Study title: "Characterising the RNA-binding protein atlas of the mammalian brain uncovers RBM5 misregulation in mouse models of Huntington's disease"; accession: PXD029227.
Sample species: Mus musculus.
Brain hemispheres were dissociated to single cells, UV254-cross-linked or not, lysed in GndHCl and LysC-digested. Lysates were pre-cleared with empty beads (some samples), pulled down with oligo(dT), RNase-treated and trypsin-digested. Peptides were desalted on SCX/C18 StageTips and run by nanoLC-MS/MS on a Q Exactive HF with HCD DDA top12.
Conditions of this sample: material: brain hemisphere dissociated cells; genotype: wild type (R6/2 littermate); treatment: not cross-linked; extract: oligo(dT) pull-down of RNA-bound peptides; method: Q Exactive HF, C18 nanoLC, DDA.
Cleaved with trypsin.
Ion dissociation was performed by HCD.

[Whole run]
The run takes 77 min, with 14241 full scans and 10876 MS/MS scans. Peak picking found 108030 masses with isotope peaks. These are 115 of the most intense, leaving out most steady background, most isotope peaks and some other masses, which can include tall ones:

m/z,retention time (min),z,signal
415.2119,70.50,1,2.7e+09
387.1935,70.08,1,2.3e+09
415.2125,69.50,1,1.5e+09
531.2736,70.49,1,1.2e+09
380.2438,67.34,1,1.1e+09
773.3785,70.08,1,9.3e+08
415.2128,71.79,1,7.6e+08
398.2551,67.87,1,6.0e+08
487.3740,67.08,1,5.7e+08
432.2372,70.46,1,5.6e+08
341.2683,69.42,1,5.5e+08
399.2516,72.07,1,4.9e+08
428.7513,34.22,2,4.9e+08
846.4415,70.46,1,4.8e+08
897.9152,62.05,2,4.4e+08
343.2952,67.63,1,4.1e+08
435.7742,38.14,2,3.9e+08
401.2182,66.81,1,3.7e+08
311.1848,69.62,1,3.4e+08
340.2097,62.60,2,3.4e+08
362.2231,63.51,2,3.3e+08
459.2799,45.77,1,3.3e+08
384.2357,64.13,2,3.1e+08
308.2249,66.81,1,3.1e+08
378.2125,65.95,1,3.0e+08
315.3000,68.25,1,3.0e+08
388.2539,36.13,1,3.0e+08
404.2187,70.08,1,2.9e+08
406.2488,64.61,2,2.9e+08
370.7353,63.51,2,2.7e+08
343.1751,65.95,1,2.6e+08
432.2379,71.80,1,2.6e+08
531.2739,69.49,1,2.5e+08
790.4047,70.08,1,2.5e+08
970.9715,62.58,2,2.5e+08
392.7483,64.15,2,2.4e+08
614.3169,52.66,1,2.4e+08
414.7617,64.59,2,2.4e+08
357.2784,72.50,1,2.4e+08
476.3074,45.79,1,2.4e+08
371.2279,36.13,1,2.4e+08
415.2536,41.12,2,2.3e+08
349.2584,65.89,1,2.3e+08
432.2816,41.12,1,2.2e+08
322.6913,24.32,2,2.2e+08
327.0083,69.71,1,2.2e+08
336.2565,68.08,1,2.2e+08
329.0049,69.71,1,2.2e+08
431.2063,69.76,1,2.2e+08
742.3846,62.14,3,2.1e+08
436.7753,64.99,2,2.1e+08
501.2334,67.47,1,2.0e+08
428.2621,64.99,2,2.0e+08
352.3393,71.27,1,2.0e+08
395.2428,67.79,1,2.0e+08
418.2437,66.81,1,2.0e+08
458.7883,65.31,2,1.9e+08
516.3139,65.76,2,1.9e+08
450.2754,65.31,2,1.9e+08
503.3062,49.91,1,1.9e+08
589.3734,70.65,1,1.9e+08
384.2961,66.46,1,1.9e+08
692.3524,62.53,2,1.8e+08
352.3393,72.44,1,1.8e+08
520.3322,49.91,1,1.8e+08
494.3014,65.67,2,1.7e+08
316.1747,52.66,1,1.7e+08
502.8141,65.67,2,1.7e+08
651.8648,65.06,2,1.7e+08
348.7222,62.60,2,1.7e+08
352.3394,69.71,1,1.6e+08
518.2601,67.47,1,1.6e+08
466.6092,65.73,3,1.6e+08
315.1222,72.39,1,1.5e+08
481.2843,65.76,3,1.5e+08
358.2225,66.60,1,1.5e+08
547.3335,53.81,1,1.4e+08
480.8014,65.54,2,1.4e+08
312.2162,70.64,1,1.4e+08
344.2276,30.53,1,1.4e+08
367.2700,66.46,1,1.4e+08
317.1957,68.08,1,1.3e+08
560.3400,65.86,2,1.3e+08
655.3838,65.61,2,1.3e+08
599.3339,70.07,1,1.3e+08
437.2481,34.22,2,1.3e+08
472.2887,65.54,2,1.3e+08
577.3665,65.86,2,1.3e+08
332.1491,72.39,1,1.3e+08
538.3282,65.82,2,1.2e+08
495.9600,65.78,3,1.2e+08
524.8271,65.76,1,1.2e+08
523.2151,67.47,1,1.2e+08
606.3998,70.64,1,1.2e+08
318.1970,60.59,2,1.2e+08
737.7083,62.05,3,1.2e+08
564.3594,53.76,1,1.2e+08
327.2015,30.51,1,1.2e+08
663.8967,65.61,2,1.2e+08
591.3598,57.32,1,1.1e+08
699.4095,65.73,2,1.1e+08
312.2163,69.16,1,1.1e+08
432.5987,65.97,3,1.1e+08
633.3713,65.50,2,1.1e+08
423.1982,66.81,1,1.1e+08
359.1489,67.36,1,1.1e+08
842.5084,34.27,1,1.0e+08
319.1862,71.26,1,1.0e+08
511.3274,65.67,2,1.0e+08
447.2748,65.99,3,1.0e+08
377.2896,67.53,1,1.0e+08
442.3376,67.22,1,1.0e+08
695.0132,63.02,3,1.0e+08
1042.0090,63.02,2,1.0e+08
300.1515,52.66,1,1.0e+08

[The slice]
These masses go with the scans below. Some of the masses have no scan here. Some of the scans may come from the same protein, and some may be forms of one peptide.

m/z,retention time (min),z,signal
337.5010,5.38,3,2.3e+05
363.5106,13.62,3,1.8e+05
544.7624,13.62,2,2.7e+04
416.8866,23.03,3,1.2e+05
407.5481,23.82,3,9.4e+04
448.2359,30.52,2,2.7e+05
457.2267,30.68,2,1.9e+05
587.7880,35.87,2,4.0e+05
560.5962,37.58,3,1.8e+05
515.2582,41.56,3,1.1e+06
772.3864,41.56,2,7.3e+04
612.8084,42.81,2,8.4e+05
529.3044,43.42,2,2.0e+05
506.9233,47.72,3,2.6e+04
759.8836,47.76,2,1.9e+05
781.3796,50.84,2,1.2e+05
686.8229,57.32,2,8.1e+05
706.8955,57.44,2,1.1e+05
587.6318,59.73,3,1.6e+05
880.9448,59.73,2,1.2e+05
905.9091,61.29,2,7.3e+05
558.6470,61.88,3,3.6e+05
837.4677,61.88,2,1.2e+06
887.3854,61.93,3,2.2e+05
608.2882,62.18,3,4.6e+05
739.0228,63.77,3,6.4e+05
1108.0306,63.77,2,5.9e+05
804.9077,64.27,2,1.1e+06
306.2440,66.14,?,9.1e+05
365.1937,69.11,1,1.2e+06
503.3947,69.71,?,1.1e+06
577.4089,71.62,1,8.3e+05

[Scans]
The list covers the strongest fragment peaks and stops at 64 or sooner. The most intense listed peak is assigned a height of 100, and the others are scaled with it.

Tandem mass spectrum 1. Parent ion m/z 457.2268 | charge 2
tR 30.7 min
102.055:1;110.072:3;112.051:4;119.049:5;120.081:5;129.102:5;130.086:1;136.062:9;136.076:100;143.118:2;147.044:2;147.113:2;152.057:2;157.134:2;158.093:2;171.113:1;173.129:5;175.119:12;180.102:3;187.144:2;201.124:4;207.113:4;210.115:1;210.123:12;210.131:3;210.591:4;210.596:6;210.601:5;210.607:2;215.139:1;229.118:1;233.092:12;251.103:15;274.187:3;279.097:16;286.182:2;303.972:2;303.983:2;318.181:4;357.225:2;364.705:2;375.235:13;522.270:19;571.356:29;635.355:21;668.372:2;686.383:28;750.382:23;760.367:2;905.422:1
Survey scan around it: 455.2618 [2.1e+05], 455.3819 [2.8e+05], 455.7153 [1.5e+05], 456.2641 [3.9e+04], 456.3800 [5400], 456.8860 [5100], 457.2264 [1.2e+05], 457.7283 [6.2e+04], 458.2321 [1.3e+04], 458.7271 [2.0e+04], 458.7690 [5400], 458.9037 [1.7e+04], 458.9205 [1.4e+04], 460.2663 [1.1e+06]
Fragment matches: 175.119 (y1); 274.187 (y2); 375.235 (y3); 522.270 (y4); 635.355 (y5); 318.181 (y5^2); 750.382 (y6); 279.097 (b2); 158.093 (y1-NH3); 357.225 (y3-H2O); 571.356 (y5-CH4SO); 286.182 (y5-CH4SO^2); 686.383 (y6-CH4SO); 251.103 (a2); 173.129 (int TV-CO); 201.124 (int TV); 229.118 (int DI); 136.076 (Imm-Y)
Best hit: YDIM[Oxidation]TVR
How sure: 99%

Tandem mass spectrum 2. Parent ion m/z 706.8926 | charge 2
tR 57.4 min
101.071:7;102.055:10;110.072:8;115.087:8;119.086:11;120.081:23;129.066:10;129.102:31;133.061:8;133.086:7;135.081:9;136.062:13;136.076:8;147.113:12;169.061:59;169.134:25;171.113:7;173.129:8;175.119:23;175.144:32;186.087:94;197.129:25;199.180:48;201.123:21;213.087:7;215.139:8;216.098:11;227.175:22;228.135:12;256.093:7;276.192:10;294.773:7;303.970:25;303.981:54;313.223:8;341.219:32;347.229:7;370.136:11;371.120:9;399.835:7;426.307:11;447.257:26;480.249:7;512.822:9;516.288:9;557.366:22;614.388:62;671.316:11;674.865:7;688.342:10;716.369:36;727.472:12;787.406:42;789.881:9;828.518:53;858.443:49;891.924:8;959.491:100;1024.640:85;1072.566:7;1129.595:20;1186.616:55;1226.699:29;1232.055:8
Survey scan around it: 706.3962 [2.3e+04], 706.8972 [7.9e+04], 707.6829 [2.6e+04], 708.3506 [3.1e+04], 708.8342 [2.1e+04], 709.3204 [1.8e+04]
Fragment matches: 175.119 (y1); 516.288 (y4); 716.369 (y6); 787.406 (y7); 858.443 (y8); 959.491 (y9); 480.249 (y9^2); 1072.566 (y10); 1129.595 (y11); 1186.616 (y12); 227.175 (b2); 341.219 (b4); 199.180 (a2); 313.223 (a4); 228.135 (int LGG); 102.055 (Imm-E)
Best hit: LLGGITAAAELNNR
How sure: 90%

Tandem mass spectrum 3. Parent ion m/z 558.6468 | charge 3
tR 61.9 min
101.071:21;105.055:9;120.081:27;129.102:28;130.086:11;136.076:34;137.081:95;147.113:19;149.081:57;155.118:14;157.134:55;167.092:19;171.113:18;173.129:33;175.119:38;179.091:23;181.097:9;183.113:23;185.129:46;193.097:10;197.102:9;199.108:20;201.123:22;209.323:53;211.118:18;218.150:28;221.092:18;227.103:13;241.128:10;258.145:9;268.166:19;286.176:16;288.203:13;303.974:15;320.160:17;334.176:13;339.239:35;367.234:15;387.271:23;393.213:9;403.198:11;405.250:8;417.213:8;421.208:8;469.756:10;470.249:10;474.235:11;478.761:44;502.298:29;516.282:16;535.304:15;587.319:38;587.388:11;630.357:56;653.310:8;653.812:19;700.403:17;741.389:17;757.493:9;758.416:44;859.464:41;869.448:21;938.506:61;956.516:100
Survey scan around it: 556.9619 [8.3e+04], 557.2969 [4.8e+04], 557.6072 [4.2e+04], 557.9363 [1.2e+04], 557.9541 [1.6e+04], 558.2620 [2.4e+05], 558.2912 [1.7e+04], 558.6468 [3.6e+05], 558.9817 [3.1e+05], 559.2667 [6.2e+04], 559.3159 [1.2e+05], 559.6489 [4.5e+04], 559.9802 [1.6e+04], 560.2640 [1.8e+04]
Fragment matches: 175.119 (y1); 288.203 (y2); 387.271 (y3); 502.298 (y4); 630.357 (y5); 758.416 (y6); 859.464 (y7); 956.516 (y8); 478.761 (y8^2); 535.304 (y9^2); 185.129 (b2); 286.176 (b3); 741.389 (y6-NH3); 938.506 (y8-H2O); 469.756 (y8-H2O^2); 470.249 (y8-NH3^2); 268.166 (b3-H2O); 367.234 (b4-H2O); 587.319 (b6-H2O); 700.403 (b7-H2O); 157.134 (a2); 171.113 (int PT-CO); 173.129 (int TV-CO); 181.097 (int PT-H2O); 183.113 (int TV-H2O); 193.097 (int GY-CO); 199.108 (int PT); 201.123 (int TV); 221.092 (int GY); 258.145 (int TVG); 320.160 (int VGY); 334.176 (int GYL); 421.208 (int TVGY); 101.071 (Imm-Q); 136.076 (Imm-Y)
Best hit: IATVGYLPTQQDVLR
How sure: 99%

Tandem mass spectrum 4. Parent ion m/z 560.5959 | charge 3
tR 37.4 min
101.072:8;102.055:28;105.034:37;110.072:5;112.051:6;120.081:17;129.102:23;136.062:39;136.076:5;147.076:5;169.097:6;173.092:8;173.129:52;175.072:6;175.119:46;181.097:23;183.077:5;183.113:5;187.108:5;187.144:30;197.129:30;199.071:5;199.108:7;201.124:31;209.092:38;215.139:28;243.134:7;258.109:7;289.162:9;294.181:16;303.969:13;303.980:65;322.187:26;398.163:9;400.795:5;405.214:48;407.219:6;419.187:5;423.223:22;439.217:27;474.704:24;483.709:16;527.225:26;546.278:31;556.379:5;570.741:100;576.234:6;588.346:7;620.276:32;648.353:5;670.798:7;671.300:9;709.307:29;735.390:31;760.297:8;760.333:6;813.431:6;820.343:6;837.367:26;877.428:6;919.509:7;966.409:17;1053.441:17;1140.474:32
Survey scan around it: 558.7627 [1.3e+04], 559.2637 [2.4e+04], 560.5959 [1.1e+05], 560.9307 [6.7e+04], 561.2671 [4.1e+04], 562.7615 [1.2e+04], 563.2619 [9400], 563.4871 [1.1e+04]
Fragment matches: 175.119 (y1); 322.187 (y2); 546.278 (y4); 709.307 (y5); 837.367 (y6); 419.187 (y6^2); 966.409 (y7); 483.709 (y7^2); 1053.441 (y8); 527.225 (y8^2); 1140.474 (y9); 570.741 (y9^2); 620.276 (y10^2); 670.798 (y11^2); 820.343 (y6-NH3); 474.704 (y7-H2O^2); 209.092 (b2-H2O); 423.223 (b4-H2O); 102.055 (a1); 199.108 (a2); 147.076 (int SS-CO); 169.097 (int VS-H2O); 173.129 (int TV-CO); 175.072 (int SS); 183.113 (int TV-H2O); 187.108 (int VS); 187.144 (int IT-CO); 197.129 (int IT-H2O); 201.124 (int TV); 215.139 (int IT); 258.109 (int EQ); 101.072 (Imm-Q); 110.072 (Imm-H); 120.081 (Imm-F); 671.300 (y11^2 iso1)
Best hit: EPITVSSEQM[Dioxidation]SHFR
How sure: 90%

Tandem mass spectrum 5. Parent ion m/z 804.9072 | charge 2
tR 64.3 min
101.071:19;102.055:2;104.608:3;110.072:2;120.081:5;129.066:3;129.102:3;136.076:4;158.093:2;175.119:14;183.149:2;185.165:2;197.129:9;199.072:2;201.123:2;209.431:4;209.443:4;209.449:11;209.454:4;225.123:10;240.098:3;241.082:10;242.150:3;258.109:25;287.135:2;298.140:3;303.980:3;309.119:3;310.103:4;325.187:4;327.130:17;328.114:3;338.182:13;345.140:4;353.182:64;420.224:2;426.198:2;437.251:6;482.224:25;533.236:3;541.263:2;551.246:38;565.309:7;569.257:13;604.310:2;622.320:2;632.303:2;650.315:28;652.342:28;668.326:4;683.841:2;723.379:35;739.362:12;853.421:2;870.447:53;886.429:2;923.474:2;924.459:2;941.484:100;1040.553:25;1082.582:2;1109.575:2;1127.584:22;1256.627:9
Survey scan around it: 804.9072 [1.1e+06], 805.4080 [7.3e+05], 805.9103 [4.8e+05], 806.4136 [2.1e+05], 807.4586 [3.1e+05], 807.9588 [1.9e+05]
Fragment matches: 175.119 (y1); 338.182 (y2); 437.251 (y3); 565.309 (y4); 652.342 (y5); 723.379 (y6); 870.447 (y7); 941.484 (y8); 1040.553 (y9); 1127.584 (y10); 1256.627 (y11); 225.123 (b2); 353.182 (b3); 482.224 (b4); 569.257 (b5); 668.326 (b6); 739.362 (b7); 886.429 (b8); 158.093 (y1-NH3); 420.224 (y3-NH3); 853.421 (y7-NH3); 923.474 (y8-H2O); 924.459 (y8-NH3); 1109.575 (y10-H2O); 683.841 (y12-H2O^2); 551.246 (b5-H2O); 650.315 (b6-H2O); 197.129 (a2); 325.187 (a3); 541.263 (a5); 240.098 (int QE-H2O); 242.150 (int IQ); 258.109 (int QE); 287.135 (int ASQ); 327.130 (int QES-H2O); 345.140 (int QES); 101.071 (Imm-Q); 102.055 (Imm-E); 120.081 (Imm-F); 136.076 (Imm-Y)
Best hit: [Gln->pyro-Glu]-QIQESVAFASQVYR
How sure: 99%

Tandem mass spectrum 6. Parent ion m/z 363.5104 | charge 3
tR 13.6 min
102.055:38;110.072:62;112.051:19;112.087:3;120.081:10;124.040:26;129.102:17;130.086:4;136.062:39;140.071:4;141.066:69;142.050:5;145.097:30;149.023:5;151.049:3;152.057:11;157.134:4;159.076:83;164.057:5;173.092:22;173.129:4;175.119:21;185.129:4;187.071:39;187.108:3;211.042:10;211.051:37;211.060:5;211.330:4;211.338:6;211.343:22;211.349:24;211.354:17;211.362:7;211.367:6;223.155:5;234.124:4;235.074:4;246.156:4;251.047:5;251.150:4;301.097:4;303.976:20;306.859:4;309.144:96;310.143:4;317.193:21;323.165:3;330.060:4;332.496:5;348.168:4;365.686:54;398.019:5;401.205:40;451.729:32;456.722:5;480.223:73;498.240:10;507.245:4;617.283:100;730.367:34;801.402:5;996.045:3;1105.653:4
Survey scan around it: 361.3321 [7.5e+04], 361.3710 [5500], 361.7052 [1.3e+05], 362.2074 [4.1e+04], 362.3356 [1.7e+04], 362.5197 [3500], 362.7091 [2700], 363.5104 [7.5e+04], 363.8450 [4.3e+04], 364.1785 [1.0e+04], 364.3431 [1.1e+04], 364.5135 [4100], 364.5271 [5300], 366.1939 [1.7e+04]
Fragment matches: 175.119 (y1); 246.156 (y2); 317.193 (y3); 480.223 (y4); 617.283 (y5); 309.144 (y5^2); 730.367 (y6); 365.686 (y6^2); 801.402 (y7); 401.205 (y7^2); 451.729 (y8^2); 187.071 (b2); 507.245 (y9-H2O^2); 159.076 (a2); 145.097 (int TA-CO); 157.134 (int AL-CO); 173.092 (int TA); 185.129 (int AL); 223.155 (int LH-CO); 235.074 (int M[Dioxidation]A); 251.150 (int LH); 301.097 (int HM[Dioxidation]); 102.055 (Imm-E); 110.072 (Imm-H); 112.087 (Imm-R-NH3)
Best hit: GETALHM[Dioxidation]AAR
How sure: 90%

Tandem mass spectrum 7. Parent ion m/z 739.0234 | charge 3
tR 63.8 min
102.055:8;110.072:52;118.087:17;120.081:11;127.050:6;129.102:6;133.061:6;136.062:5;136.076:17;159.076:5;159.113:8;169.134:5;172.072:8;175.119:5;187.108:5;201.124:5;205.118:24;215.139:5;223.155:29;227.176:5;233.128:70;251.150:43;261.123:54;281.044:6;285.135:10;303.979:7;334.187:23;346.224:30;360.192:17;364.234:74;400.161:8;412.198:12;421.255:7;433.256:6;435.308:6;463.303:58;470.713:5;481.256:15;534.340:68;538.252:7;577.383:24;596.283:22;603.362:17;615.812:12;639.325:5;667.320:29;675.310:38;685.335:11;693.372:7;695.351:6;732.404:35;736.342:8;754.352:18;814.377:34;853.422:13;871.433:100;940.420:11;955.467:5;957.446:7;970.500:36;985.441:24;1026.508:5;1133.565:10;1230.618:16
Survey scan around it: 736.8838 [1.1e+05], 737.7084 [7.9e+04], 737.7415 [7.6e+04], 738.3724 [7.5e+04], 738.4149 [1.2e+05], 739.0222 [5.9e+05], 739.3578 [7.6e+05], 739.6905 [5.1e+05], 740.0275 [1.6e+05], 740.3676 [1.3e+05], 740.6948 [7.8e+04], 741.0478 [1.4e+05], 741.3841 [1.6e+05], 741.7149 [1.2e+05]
Fragment matches: 118.087 (y1); 205.118 (y2); 538.252 (y5); 675.310 (y6); 871.433 (y8); 970.500 (y9); 1133.565 (y10); 1230.618 (y11); 615.812 (y11^2); 251.150 (b2); 364.234 (b3); 463.303 (b4); 534.340 (b5); 685.335 (b6); 814.377 (b7); 985.441 (b9); 187.108 (y2-H2O); 853.422 (y8-H2O); 346.224 (b3-H2O); 667.320 (b6-H2O); 223.155 (a2); 435.308 (a4); 957.446 (a9); 159.076 (int AS); 172.072 (int GN); 227.176 (int II); 233.128 (int PY-CO); 261.123 (int PY); 281.044 (int C[Trioxidation]E); 285.135 (int HF); 334.187 (int PVH); 360.192 (int PYV); 400.161 (int HFD); 433.256 (int VPVH); 481.256 (int PVHF); 596.283 (int PVHFD); 693.372 (int PYVPVH); 102.055 (Imm-E); 110.072 (Imm-H); 120.081 (Imm-F); 136.076 (Imm-Y)
Best hit: HIIVAC[Trioxidation]EGNPYVPVHFDASV
How sure: 90%

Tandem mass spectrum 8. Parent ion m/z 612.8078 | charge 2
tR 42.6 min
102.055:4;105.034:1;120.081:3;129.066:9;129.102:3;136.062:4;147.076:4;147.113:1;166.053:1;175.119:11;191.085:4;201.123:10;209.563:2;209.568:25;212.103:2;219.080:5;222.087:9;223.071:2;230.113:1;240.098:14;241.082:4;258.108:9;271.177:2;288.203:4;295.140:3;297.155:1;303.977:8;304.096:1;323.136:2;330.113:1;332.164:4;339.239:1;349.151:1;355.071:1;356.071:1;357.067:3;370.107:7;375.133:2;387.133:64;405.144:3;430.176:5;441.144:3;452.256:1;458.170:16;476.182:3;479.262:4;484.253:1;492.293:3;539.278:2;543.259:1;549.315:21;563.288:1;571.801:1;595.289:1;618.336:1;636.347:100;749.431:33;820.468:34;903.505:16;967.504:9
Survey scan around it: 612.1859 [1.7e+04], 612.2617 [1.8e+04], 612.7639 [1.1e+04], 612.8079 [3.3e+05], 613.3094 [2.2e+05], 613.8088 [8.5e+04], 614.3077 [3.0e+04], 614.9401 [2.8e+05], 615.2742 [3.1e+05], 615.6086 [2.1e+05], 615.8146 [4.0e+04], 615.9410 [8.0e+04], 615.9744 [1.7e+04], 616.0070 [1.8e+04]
Fragment matches: 175.119 (y1); 288.203 (y2); 492.293 (y4); 549.315 (y5); 636.347 (y6); 749.431 (y7); 820.468 (y8); 967.504 (y9); 484.253 (y9^2); 258.108 (b2); 405.144 (b3); 476.182 (b4); 271.177 (y2-NH3); 618.336 (y6-H2O); 903.505 (y9-CH4SO); 452.256 (y9-CH4SO^2); 539.278 (y10-H2O^2); 240.098 (b2-H2O); 241.082 (b2-NH3); 387.133 (b3-H2O); 458.170 (b4-H2O); 102.055 (a1); 230.113 (a2); 191.085 (int M[Oxidation]A-CO); 201.123 (int IS); 219.080 (int M[Oxidation]A); 332.164 (int M[Oxidation]AI); 349.151 (int SGGF); 120.081 (Imm-F)
Best hit: EQM[Oxidation]AISGGFIR
How sure: 99%

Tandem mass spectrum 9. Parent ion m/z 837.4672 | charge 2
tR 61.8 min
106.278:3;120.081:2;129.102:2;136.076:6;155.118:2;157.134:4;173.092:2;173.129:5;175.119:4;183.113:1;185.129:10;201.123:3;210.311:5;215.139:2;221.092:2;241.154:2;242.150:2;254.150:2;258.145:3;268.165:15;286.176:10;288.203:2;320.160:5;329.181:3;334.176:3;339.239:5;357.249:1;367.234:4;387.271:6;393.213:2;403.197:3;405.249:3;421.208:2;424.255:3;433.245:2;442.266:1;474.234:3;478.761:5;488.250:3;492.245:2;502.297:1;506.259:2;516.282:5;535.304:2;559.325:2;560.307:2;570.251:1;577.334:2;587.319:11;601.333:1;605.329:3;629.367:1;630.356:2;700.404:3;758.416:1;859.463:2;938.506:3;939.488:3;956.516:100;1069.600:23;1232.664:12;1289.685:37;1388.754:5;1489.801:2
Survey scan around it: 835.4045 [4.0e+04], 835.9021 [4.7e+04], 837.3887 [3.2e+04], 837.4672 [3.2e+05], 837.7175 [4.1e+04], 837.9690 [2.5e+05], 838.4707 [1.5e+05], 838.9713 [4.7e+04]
Same neutral mass as scan 3, in a different charge state and at about the same time. Shared peaks include that scan's y3, y4, y5, y6, y7, y8, y8^2 and y9^2.
Fragment matches: 175.119 (y1); 288.203 (y2); 387.271 (y3); 502.297 (y4); 630.356 (y5); 758.416 (y6); 859.463 (y7); 956.516 (y8); 478.761 (y8^2); 1069.600 (y9); 535.304 (y9^2); 1232.664 (y10); 1289.685 (y11); 1388.754 (y12); 1489.801 (y13); 185.129 (b2); 286.176 (b3); 442.266 (b5); 605.329 (b6); 938.506 (y8-H2O); 939.488 (y8-NH3); 268.165 (b3-H2O); 367.234 (b4-H2O); 424.255 (b5-H2O); 587.319 (b6-H2O); 700.404 (b7-H2O); 157.134 (a2); 577.334 (a6); 173.092 (int AT); 173.129 (int TV-CO); 183.113 (int TV-H2O); 201.123 (int TV); 221.092 (int GY); 258.145 (int TVG); 320.160 (int VGY); 329.181 (int ATVG); 334.176 (int GYL); 421.208 (int TVGY); 433.245 (int VGYL); 570.251 (int PTQQD); 136.076 (Imm-Y)
Best hit: IATVGYLPTQQDVLR
How sure: 99%

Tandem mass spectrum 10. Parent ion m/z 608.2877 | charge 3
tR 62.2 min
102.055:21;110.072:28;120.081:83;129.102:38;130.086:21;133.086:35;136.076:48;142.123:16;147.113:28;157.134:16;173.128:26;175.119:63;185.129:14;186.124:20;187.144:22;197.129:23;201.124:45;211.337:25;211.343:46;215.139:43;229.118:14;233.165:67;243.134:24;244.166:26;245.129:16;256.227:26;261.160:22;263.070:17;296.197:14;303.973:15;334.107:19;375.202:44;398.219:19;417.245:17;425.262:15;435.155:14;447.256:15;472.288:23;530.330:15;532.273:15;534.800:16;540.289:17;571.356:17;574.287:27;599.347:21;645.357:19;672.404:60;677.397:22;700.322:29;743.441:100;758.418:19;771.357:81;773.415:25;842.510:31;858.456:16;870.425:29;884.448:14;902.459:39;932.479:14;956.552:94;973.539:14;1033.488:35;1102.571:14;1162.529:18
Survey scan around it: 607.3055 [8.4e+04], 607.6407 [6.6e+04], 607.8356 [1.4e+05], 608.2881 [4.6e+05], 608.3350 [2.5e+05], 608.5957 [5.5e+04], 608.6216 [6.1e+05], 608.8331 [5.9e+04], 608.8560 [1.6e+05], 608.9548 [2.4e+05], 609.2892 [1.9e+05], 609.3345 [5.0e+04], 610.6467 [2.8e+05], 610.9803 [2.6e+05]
Fragment matches: 175.119 (y1); 425.262 (y3); 540.289 (y4); 700.322 (y5); 771.357 (y6); 870.425 (y7); 1033.488 (y8); 1162.529 (y9); 215.139 (b2); 197.129 (b2-H2O); 187.144 (a2); 334.107 (int DM[Oxidation]A); 435.155 (int TDM[Oxidation]A); 102.055 (Imm-E); 110.072 (Imm-H); 136.076 (Imm-Y)
Best hit: ITDM[Oxidation]ALEYVAC[Carbamidomethyl]DLHR
How sure: 99%

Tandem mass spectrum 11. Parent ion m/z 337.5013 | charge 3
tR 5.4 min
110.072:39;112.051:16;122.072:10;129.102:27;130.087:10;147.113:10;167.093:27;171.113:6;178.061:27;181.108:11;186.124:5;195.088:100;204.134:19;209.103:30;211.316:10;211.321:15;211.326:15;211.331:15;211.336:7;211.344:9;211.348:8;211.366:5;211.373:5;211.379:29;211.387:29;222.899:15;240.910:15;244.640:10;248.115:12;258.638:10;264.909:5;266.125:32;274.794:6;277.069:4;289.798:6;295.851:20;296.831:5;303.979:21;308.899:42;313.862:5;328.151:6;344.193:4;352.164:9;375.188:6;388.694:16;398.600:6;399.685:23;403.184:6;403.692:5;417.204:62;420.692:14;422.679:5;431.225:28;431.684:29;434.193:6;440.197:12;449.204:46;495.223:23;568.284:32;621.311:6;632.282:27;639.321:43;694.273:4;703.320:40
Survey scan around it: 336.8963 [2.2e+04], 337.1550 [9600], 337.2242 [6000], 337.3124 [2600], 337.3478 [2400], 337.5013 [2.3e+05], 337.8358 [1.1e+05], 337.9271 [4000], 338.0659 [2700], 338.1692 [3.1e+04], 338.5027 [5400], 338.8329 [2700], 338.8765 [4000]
Fragment matches: 147.113 (y1); 204.134 (y2); 495.223 (y5); 248.115 (y5^2); 632.282 (y6); 703.320 (y7); 352.164 (y7^2); 420.692 (y8^2); 449.204 (y9^2); 171.113 (b2); 258.638 (b5^2); 129.102 (y1-H2O); 130.087 (y1-NH3); 186.124 (y2-H2O); 344.193 (y4-CH4SO); 431.225 (y5-CH4SO); 568.284 (y6-CH4SO); 639.321 (y7-CH4SO); 388.694 (y8-CH4SO^2); 417.204 (y9-CH4SO^2); 440.197 (y9-H2O^2); 266.125 (int GHA); 403.184 (int GHAH); 110.072 (Imm-H)
Best hit: IGHAHSGM[Oxidation]GK
How sure: 99%

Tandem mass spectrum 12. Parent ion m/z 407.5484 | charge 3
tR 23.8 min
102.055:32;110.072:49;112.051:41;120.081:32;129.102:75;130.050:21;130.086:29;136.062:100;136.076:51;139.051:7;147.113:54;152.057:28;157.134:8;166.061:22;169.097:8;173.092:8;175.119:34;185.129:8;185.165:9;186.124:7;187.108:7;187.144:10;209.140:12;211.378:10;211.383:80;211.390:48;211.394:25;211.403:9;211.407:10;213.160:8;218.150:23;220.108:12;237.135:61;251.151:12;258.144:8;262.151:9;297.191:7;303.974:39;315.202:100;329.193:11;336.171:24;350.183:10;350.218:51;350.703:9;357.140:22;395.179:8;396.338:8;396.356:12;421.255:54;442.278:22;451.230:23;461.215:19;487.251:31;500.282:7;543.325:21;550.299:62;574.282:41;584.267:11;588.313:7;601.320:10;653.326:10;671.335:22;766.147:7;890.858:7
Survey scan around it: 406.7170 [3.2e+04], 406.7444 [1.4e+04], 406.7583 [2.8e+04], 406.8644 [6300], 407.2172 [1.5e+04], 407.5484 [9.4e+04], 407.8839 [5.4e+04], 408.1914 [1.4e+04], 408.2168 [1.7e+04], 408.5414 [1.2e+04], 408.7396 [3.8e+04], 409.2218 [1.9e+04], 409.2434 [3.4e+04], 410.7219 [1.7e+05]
Fragment matches: 147.113 (y1); 218.150 (y2); 315.202 (y3); 487.251 (y5); 574.282 (y6); 671.335 (y7); 336.171 (y7^2); 237.135 (b2); 350.218 (b3); 421.255 (b4); 550.299 (b5); 129.102 (y1-H2O); 130.086 (y1-NH3); 297.191 (y3-H2O); 653.326 (y7-H2O); 209.140 (a2); 357.140 (int PSGD); 451.230 (int HLAE); 102.055 (Imm-E); 110.072 (Imm-H)
Best hit: VHLAEPSGDPAK
How sure: 99%

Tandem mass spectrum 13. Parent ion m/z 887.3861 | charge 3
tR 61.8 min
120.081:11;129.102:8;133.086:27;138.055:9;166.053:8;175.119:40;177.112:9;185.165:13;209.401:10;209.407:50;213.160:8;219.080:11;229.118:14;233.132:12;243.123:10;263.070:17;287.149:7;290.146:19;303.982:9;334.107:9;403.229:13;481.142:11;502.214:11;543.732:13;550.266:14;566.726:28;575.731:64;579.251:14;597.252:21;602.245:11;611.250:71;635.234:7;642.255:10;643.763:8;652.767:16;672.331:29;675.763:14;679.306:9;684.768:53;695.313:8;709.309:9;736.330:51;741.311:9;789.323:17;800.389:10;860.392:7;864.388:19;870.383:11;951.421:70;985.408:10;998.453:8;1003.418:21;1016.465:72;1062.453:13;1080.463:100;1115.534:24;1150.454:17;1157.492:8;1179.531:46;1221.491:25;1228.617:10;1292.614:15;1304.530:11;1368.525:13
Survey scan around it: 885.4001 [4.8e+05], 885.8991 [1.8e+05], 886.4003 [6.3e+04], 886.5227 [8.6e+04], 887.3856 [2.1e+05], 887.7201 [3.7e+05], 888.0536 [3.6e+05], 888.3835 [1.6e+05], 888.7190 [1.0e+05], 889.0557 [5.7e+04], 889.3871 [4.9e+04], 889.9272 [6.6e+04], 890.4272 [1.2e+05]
Fragment matches: 175.119 (y1); 290.146 (y2); 403.229 (y3); 550.266 (y4); 679.306 (y5); 736.330 (y6); 864.388 (y7); 951.421 (y8); 1080.463 (y9); 1179.531 (y10); 1292.614 (y11); 642.255 (b5); 789.323 (b6); 672.331 (y6-CH4SO); 800.389 (y7-CH4SO); 1016.465 (y9-CH4SO); 1062.453 (y9-H2O); 1115.534 (y10-CH4SO); 1228.617 (y11-CH4SO); 185.165 (int LV-CO); 213.160 (int LV); 229.118 (int VE); 263.070 (int DM[Oxidation]); 334.107 (int GEM[Oxidation]); 120.081 (Imm-F)
Best hit: ELHDM[Oxidation]FMDMAMLVESQGEM[Oxidation]IDR
How sure: 65%
Could also be: ELHDMFMDMAM[Oxidation]LVESQGEM[Oxidation]IDR (confidence 25%)
The fragments leave the site open.

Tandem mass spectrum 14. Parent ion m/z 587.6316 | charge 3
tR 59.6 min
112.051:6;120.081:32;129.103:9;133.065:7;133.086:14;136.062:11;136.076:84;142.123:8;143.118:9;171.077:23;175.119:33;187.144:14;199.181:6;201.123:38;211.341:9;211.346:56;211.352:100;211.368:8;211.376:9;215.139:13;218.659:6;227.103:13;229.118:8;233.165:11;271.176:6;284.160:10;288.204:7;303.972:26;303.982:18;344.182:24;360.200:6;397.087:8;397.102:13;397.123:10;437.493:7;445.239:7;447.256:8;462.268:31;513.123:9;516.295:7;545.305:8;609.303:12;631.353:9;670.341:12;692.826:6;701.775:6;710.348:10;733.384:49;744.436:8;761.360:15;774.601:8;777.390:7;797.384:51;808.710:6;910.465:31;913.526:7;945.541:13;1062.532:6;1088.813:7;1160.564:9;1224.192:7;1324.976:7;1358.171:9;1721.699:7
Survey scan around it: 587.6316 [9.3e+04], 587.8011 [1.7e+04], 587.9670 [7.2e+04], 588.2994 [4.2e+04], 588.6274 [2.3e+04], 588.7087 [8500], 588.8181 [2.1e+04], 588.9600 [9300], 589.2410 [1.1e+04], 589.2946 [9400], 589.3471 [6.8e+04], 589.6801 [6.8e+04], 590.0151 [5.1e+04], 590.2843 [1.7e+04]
Fragment matches: 175.119 (y1); 288.204 (y2); 462.268 (y4); 609.303 (y5); 710.348 (y6); 797.384 (y7); 910.465 (y8); 1160.564 (y10); 215.139 (b2); 271.176 (y2-NH3); 445.239 (y4-NH3); 545.305 (y5-CH4SO); 733.384 (y7-CH4SO); 670.341 (b7-H2O); 187.144 (a2); 136.076 (Imm-Y)
Best hit: ITDTGLSYLSTM[Oxidation]SSLR
How sure: 99%

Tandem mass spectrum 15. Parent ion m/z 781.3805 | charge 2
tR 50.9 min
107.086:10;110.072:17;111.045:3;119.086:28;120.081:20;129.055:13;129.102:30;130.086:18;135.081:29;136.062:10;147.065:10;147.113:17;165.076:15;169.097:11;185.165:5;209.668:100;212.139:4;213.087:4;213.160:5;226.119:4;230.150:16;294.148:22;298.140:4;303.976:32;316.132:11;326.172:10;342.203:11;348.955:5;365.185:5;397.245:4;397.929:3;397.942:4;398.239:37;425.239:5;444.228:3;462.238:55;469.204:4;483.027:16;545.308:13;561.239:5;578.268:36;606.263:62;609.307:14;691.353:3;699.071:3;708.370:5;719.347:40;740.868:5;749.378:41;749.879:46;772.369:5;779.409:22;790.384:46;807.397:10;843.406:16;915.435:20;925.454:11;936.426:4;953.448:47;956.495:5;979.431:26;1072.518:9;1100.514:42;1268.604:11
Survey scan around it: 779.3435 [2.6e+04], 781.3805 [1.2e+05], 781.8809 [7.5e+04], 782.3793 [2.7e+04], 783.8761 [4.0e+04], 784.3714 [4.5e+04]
Fragment matches: 147.113 (y1); 294.148 (y2); 365.185 (y3); 462.238 (y4); 609.307 (y5); 772.369 (y6); 843.406 (y7); 956.495 (y8); 298.140 (b3); 469.204 (b5); 606.263 (b6); 719.347 (b7); 790.384 (b8); 953.448 (b9); 1100.514 (b10); 1268.604 (b12); 129.102 (y1-H2O); 130.086 (y1-NH3); 230.150 (y2-CH4SO); 398.239 (y4-CH4SO); 444.228 (y4-H2O); 545.308 (y5-CH4SO); 708.370 (y6-CH4SO); 779.409 (y7-CH4SO); 936.426 (b9-NH3); 578.268 (a6); 691.353 (a7); 925.454 (a9); 1072.518 (a10); 749.378 (parent-CH4SO^2); 316.132 (int PAM[Oxidation]); 110.072 (Imm-H); 120.081 (Imm-F); 749.879 (parent-CH4SO^2 iso1)
Best hit: [Gln->pyro-Glu]-QVSNGHIAYFPAM[Oxidation]K
How sure: 99%

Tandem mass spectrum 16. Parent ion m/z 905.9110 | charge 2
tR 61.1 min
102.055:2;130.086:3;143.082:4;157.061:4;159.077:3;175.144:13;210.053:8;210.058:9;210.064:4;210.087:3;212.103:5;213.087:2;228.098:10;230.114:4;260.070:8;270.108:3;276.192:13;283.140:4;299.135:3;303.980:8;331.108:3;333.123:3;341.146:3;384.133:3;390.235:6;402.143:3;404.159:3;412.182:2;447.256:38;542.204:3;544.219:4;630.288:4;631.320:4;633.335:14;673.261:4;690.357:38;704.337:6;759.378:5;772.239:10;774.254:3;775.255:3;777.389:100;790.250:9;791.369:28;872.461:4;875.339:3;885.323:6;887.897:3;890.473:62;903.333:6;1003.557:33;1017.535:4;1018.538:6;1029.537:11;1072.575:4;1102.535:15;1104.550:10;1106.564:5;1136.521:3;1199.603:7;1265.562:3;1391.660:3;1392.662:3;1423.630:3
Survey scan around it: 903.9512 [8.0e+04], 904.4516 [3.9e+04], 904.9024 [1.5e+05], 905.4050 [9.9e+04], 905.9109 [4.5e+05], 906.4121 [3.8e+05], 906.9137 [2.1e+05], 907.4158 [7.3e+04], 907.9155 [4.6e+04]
Fragment matches: no ion series assigned
Best hit: unassigned

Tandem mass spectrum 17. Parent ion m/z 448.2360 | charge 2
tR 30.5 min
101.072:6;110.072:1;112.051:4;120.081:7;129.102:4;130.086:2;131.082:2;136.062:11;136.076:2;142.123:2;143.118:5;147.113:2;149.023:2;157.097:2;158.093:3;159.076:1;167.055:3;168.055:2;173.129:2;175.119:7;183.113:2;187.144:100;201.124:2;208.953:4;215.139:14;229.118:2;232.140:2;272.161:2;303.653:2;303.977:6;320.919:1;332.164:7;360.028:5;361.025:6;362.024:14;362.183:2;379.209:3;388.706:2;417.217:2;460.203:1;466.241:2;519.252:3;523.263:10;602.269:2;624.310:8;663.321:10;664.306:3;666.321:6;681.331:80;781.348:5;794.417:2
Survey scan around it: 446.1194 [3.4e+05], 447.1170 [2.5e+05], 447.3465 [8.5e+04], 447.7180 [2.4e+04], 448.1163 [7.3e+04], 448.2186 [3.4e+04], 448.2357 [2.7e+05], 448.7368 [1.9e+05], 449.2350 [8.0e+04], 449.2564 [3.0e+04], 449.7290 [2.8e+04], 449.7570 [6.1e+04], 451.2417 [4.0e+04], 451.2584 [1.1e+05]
Fragment matches: 175.119 (y1); 232.140 (y2); 379.209 (y3); 466.241 (y4); 523.263 (y5); 624.310 (y6); 681.331 (y7); 794.417 (y8); 215.139 (b2); 272.161 (b3); 158.093 (y1-NH3); 362.183 (y3-NH3); 303.653 (y6-H2O^2); 663.321 (y7-H2O); 664.306 (y7-NH3); 332.164 (y7-H2O^2); 388.706 (y8-H2O^2); 187.144 (a2); 131.082 (int GT-CO); 159.076 (int GT); 120.081 (Imm-F)
Best hit: TLGTGSFGR
How sure: 99%

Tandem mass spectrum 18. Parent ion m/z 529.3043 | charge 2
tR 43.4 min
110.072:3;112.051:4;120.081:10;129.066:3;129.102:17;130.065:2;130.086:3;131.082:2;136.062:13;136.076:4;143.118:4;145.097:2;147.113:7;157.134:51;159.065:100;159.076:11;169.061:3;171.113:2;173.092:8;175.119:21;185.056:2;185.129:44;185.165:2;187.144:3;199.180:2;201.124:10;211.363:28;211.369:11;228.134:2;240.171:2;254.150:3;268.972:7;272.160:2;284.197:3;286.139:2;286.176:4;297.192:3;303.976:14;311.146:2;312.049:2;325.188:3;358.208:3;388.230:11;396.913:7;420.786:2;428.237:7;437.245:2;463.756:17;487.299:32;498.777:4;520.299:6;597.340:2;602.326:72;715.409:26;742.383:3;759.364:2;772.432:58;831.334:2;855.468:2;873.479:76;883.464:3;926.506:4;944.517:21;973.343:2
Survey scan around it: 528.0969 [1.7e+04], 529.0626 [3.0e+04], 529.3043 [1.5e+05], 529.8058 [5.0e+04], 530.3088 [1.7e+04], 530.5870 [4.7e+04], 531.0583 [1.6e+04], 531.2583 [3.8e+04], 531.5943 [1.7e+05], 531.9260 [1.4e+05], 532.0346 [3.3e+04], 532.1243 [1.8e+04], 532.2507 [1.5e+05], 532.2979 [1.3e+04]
Fragment matches: 175.119 (y1); 388.230 (y3); 487.299 (y4); 602.326 (y5); 715.409 (y6); 358.208 (y6^2); 772.432 (y7); 873.479 (y8); 437.245 (y8^2); 944.517 (y9); 185.129 (b2); 286.176 (b3); 855.468 (y8-H2O); 428.237 (y8-H2O^2); 926.506 (y9-H2O); 463.756 (y9-H2O^2); 325.188 (b4-H2O); 157.134 (a2); 520.299 (parent-H2O^2); 131.082 (int TG-CO); 143.118 (int GL-CO); 145.097 (int AT-CO); 159.076 (int TG); 171.113 (int GL); 173.092 (int AT); 254.150 (int TGL-H2O); 272.160 (int TGL); 286.139 (int GLD)
Best hit: LATGLDVNVR
How sure: 99%

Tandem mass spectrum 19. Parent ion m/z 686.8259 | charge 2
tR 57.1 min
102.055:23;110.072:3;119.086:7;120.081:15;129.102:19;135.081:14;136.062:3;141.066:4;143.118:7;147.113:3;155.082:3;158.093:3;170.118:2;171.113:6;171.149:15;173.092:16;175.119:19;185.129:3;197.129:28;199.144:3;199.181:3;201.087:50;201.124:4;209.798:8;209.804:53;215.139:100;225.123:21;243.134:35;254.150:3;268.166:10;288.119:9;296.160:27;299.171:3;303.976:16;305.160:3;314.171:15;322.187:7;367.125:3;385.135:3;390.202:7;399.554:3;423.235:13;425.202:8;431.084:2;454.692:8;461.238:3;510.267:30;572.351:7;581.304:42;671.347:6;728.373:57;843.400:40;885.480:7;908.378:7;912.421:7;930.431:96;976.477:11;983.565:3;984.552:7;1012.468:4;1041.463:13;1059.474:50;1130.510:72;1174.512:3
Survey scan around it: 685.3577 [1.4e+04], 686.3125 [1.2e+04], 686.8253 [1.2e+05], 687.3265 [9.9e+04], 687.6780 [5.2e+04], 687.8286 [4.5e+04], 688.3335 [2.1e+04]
Fragment matches: 175.119 (y1); 322.187 (y2); 423.235 (y3); 510.267 (y4); 581.304 (y5); 728.373 (y6); 843.400 (y7); 930.431 (y8); 1059.474 (y9); 1130.510 (y10); 243.134 (b2); 314.171 (b3); 158.093 (y1-NH3); 305.160 (y2-NH3); 912.421 (y8-H2O); 1041.463 (y9-H2O); 225.123 (b2-H2O); 296.160 (b3-H2O); 425.202 (b4-H2O); 102.055 (a1); 215.139 (a2); 173.092 (int AE-CO); 185.129 (int LA); 201.087 (int AE); 288.119 (int AES); 120.081 (Imm-F)
Best hit: ELAESDFASTFR
How sure: 99%

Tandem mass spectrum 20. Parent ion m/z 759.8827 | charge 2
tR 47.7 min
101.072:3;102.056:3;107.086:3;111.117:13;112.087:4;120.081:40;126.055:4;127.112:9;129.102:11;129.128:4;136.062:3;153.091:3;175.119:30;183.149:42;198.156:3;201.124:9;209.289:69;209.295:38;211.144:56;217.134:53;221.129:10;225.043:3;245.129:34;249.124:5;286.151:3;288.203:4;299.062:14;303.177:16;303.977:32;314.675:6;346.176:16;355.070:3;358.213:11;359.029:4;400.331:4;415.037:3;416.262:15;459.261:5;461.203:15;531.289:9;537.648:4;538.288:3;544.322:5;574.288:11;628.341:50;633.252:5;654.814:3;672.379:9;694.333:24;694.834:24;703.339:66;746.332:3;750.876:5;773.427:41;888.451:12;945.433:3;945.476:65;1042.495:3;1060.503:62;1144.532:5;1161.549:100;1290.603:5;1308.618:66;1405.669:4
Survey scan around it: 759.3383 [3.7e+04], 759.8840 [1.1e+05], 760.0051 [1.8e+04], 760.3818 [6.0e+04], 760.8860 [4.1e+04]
Fragment matches: 175.119 (y1); 303.177 (y2); 416.262 (y3); 544.322 (y4); 672.379 (y5); 773.427 (y6); 888.451 (y7); 945.476 (y8); 1060.503 (y9); 1161.549 (y10); 1308.618 (y11); 654.814 (y11^2); 1405.669 (y12); 703.339 (y12^2); 211.144 (b2); 358.213 (b3); 459.261 (b4); 574.288 (b5); 746.332 (b7); 286.151 (y2-NH3); 1042.495 (y9-H2O); 1144.532 (y10-NH3); 1290.603 (y11-H2O); 694.333 (y12-H2O^2); 183.149 (a2); 750.876 (parent-H2O^2); 217.134 (int PF-CO); 221.129 (int FT-CO); 245.129 (int PF); 249.124 (int FT); 346.176 (int PFT); 461.203 (int PFTD); 633.252 (int PFTDGD); 101.072 (Imm-Q); 112.087 (Imm-R-NH3); 120.081 (Imm-F); 694.834 (y12-H2O^2 iso1)
Best hit: LPFTDGDTQQLQR
How sure: 99%

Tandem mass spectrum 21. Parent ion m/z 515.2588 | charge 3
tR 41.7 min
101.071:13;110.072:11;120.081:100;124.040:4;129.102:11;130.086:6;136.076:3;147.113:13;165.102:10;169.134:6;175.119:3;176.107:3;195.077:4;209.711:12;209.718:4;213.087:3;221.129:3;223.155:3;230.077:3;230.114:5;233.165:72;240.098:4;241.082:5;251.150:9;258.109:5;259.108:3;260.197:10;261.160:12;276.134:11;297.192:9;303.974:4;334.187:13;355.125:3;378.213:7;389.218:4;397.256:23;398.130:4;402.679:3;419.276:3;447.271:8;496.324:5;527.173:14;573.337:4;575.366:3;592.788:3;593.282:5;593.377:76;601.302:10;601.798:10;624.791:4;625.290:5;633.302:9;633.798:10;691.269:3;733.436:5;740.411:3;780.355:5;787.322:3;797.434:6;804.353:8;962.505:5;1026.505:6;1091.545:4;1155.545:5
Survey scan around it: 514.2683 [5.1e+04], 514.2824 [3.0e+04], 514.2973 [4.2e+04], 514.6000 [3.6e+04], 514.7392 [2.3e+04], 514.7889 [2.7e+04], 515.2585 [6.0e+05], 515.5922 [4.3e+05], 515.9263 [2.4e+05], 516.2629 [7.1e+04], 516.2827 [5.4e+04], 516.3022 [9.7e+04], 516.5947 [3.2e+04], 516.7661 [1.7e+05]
Fragment matches: 147.113 (y1); 260.197 (y2); 397.256 (y3); 496.324 (y4); 593.377 (y5); 297.192 (y5^2); 740.411 (y6); 797.434 (y7); 1026.505 (y9); 1155.545 (y10); 261.160 (b2); 389.218 (b3); 804.353 (b7); 129.102 (y1-H2O); 130.086 (y1-NH3); 733.436 (y7-CH4SO); 962.505 (y9-CH4SO); 1091.545 (y10-CH4SO); 633.302 (y11-H2O^2); 633.798 (y11-NH3^2); 787.322 (b7-NH3); 233.165 (a2); 223.155 (int HL-CO); 230.077 (int DN); 230.114 (int QE-CO); 240.098 (int QE-H2O); 251.150 (int HL); 258.109 (int QE); 276.134 (int FQ); 334.187 (int PVH); 447.271 (int PVHL); 101.071 (Imm-Q); 110.072 (Imm-H); 120.081 (Imm-F)
Best hit: LFQEDNGM[Oxidation]PVHLK
How sure: 99%

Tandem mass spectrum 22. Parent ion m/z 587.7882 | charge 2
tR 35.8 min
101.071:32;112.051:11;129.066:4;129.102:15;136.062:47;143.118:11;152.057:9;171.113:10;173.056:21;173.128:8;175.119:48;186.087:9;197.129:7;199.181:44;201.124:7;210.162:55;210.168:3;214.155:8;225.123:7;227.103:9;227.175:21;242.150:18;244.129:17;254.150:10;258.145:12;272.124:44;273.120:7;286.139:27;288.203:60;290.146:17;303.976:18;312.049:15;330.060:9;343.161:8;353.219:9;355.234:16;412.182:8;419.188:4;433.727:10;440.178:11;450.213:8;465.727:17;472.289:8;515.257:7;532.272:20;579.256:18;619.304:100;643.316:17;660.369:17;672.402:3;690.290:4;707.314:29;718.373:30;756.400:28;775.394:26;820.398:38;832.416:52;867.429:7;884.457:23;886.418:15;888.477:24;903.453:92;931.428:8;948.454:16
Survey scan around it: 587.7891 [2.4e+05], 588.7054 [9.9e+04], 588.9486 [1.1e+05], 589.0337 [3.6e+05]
Fragment matches: 175.119 (y1); 290.146 (y2); 419.188 (y3); 532.272 (y4); 619.304 (y5); 718.373 (y6); 832.416 (y7); 903.453 (y8); 173.056 (b2); 272.124 (b3); 343.161 (b4); 273.120 (y2-NH3); 886.418 (y8-NH3); 440.178 (b5-NH3); 244.129 (a3); 143.118 (int VA-CO); 171.113 (int VA); 173.128 (int SI-CO); 186.087 (int AN); 201.124 (int SI)
Best hit: DGVANVSIEDR
How sure: 99%

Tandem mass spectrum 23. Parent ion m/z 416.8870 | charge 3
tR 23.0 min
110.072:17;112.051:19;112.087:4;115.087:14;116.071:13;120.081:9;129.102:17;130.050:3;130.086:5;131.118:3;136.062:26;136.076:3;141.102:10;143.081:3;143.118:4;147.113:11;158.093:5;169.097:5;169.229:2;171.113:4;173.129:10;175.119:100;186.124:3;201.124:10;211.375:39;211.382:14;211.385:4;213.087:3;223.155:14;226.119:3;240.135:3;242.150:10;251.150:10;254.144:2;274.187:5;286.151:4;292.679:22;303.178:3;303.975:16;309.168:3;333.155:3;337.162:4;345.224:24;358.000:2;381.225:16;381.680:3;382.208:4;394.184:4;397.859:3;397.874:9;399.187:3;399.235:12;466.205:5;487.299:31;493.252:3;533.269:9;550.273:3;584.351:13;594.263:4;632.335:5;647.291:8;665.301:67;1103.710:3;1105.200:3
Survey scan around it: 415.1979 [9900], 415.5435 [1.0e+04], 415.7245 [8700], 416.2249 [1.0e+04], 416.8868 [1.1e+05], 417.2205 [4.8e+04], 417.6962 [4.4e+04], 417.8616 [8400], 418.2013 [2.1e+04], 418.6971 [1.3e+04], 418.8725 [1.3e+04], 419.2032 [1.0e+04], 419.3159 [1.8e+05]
Fragment matches: 175.119 (y1); 274.187 (y2); 345.224 (y3); 487.299 (y5); 584.351 (y6); 292.679 (y6^2); 337.162 (b4); 394.184 (b5); 493.252 (b6); 550.273 (b7); 665.301 (b8); 333.155 (b8^2); 381.680 (b9^2); 158.093 (y1-NH3); 399.235 (y4-NH3); 647.291 (b8-H2O); 309.168 (a4); 115.087 (int AA-CO); 141.102 (int PA-CO); 143.081 (int AA); 143.118 (int AV-CO); 169.097 (int PA); 171.113 (int AV); 213.087 (int DP); 240.135 (int PAA); 242.150 (int AAV); 110.072 (Imm-H); 112.087 (Imm-R-NH3)
Best hit: AGAHGVGDPAAAVR
How sure: 99%

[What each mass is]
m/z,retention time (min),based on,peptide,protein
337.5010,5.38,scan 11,IGHAHSGM[Oxidation]GK,Syn2
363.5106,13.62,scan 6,GETALHM[Dioxidation]AAR,Ank2 (or a close relative)
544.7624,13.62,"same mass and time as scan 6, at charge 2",GETALHM[Dioxidation]AAR,Ank2 (or a close relative)
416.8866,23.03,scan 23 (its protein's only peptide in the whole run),AGAHGVGDPAAAVR,Clip3 (rests on one peptide)
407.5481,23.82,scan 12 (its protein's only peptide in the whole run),VHLAEPSGDPAK,Phpt1 (rests on one peptide)
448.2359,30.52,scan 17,TLGTGSFGR,Prkaca (or a close relative)
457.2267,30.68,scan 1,YDIM[Oxidation]TVR,a variant or close relative of Tnnt3
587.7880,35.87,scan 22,DGVANVSIEDR,Sod1
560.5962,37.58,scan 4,EPITVSSEQM[Dioxidation]SHFR,Ca2
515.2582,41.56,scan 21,LFQEDNGM[Oxidation]PVHLK,Cox7a2
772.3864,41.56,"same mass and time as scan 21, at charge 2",LFQEDNGM[Oxidation]PVHLK,Cox7a2
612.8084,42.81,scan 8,EQM[Oxidation]AISGGFIR,Snap25
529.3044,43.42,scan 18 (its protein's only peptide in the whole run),LATGLDVNVR,Mindy1 (rests on one peptide)
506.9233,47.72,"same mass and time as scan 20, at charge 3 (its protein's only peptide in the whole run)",LPFTDGDTQQLQR,Rap1gap2 (rests on one peptide)
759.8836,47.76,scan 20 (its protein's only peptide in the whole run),LPFTDGDTQQLQR,Rap1gap2 (rests on one peptide)
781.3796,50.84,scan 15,[Gln->pyro-Glu]-QVSNGHIAYFPAM[Oxidation]K,Nckap1
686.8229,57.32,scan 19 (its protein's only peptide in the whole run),ELAESDFASTFR,Cops7a (rests on one peptide)
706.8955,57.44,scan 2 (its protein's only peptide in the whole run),LLGGITAAAELNNR,Diaph2 (rests on one peptide)
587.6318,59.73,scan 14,ITDTGLSYLSTM[Oxidation]SSLR,Fbxl16
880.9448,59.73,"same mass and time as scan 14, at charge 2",ITDTGLSYLSTM[Oxidation]SSLR,Fbxl16
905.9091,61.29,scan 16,unknown,-
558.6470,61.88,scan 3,IATVGYLPTQQDVLR,Gna11
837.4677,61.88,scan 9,IATVGYLPTQQDVLR,Gna11
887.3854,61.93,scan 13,ELHDM[Oxidation]FMDMAMLVESQGEM[Oxidation]IDR (site uncertain),Stx1a
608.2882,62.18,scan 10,ITDM[Oxidation]ALEYVAC[Carbamidomethyl]DLHR,Fbxl16
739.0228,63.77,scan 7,HIIVAC[Trioxidation]EGNPYVPVHFDASV,"RNASE1 of Bos taurus, a contaminant"
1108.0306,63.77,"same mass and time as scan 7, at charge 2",HIIVAC[Trioxidation]EGNPYVPVHFDASV,"RNASE1 of Bos taurus, a contaminant"
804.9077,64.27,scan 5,[Gln->pyro-Glu]-QIQESVAFASQVYR,Ank2
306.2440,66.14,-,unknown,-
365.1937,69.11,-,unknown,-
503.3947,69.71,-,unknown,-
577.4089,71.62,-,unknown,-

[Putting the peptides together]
- Scans 5 and 6: 2 peptides of Ankyrin-2 (Ank2, Q8C8R3). These scans cover residues 464-473 and 1273-1286 of its 3898 residues. 1 of the peptides could also come from a close relative.
- Scans 10 and 14: 2 peptides of F-box/LRR-repeat protein 16 (Fbxl16, A2RT62). These scans cover residues 359-373 and 385-400 of its 479 residues.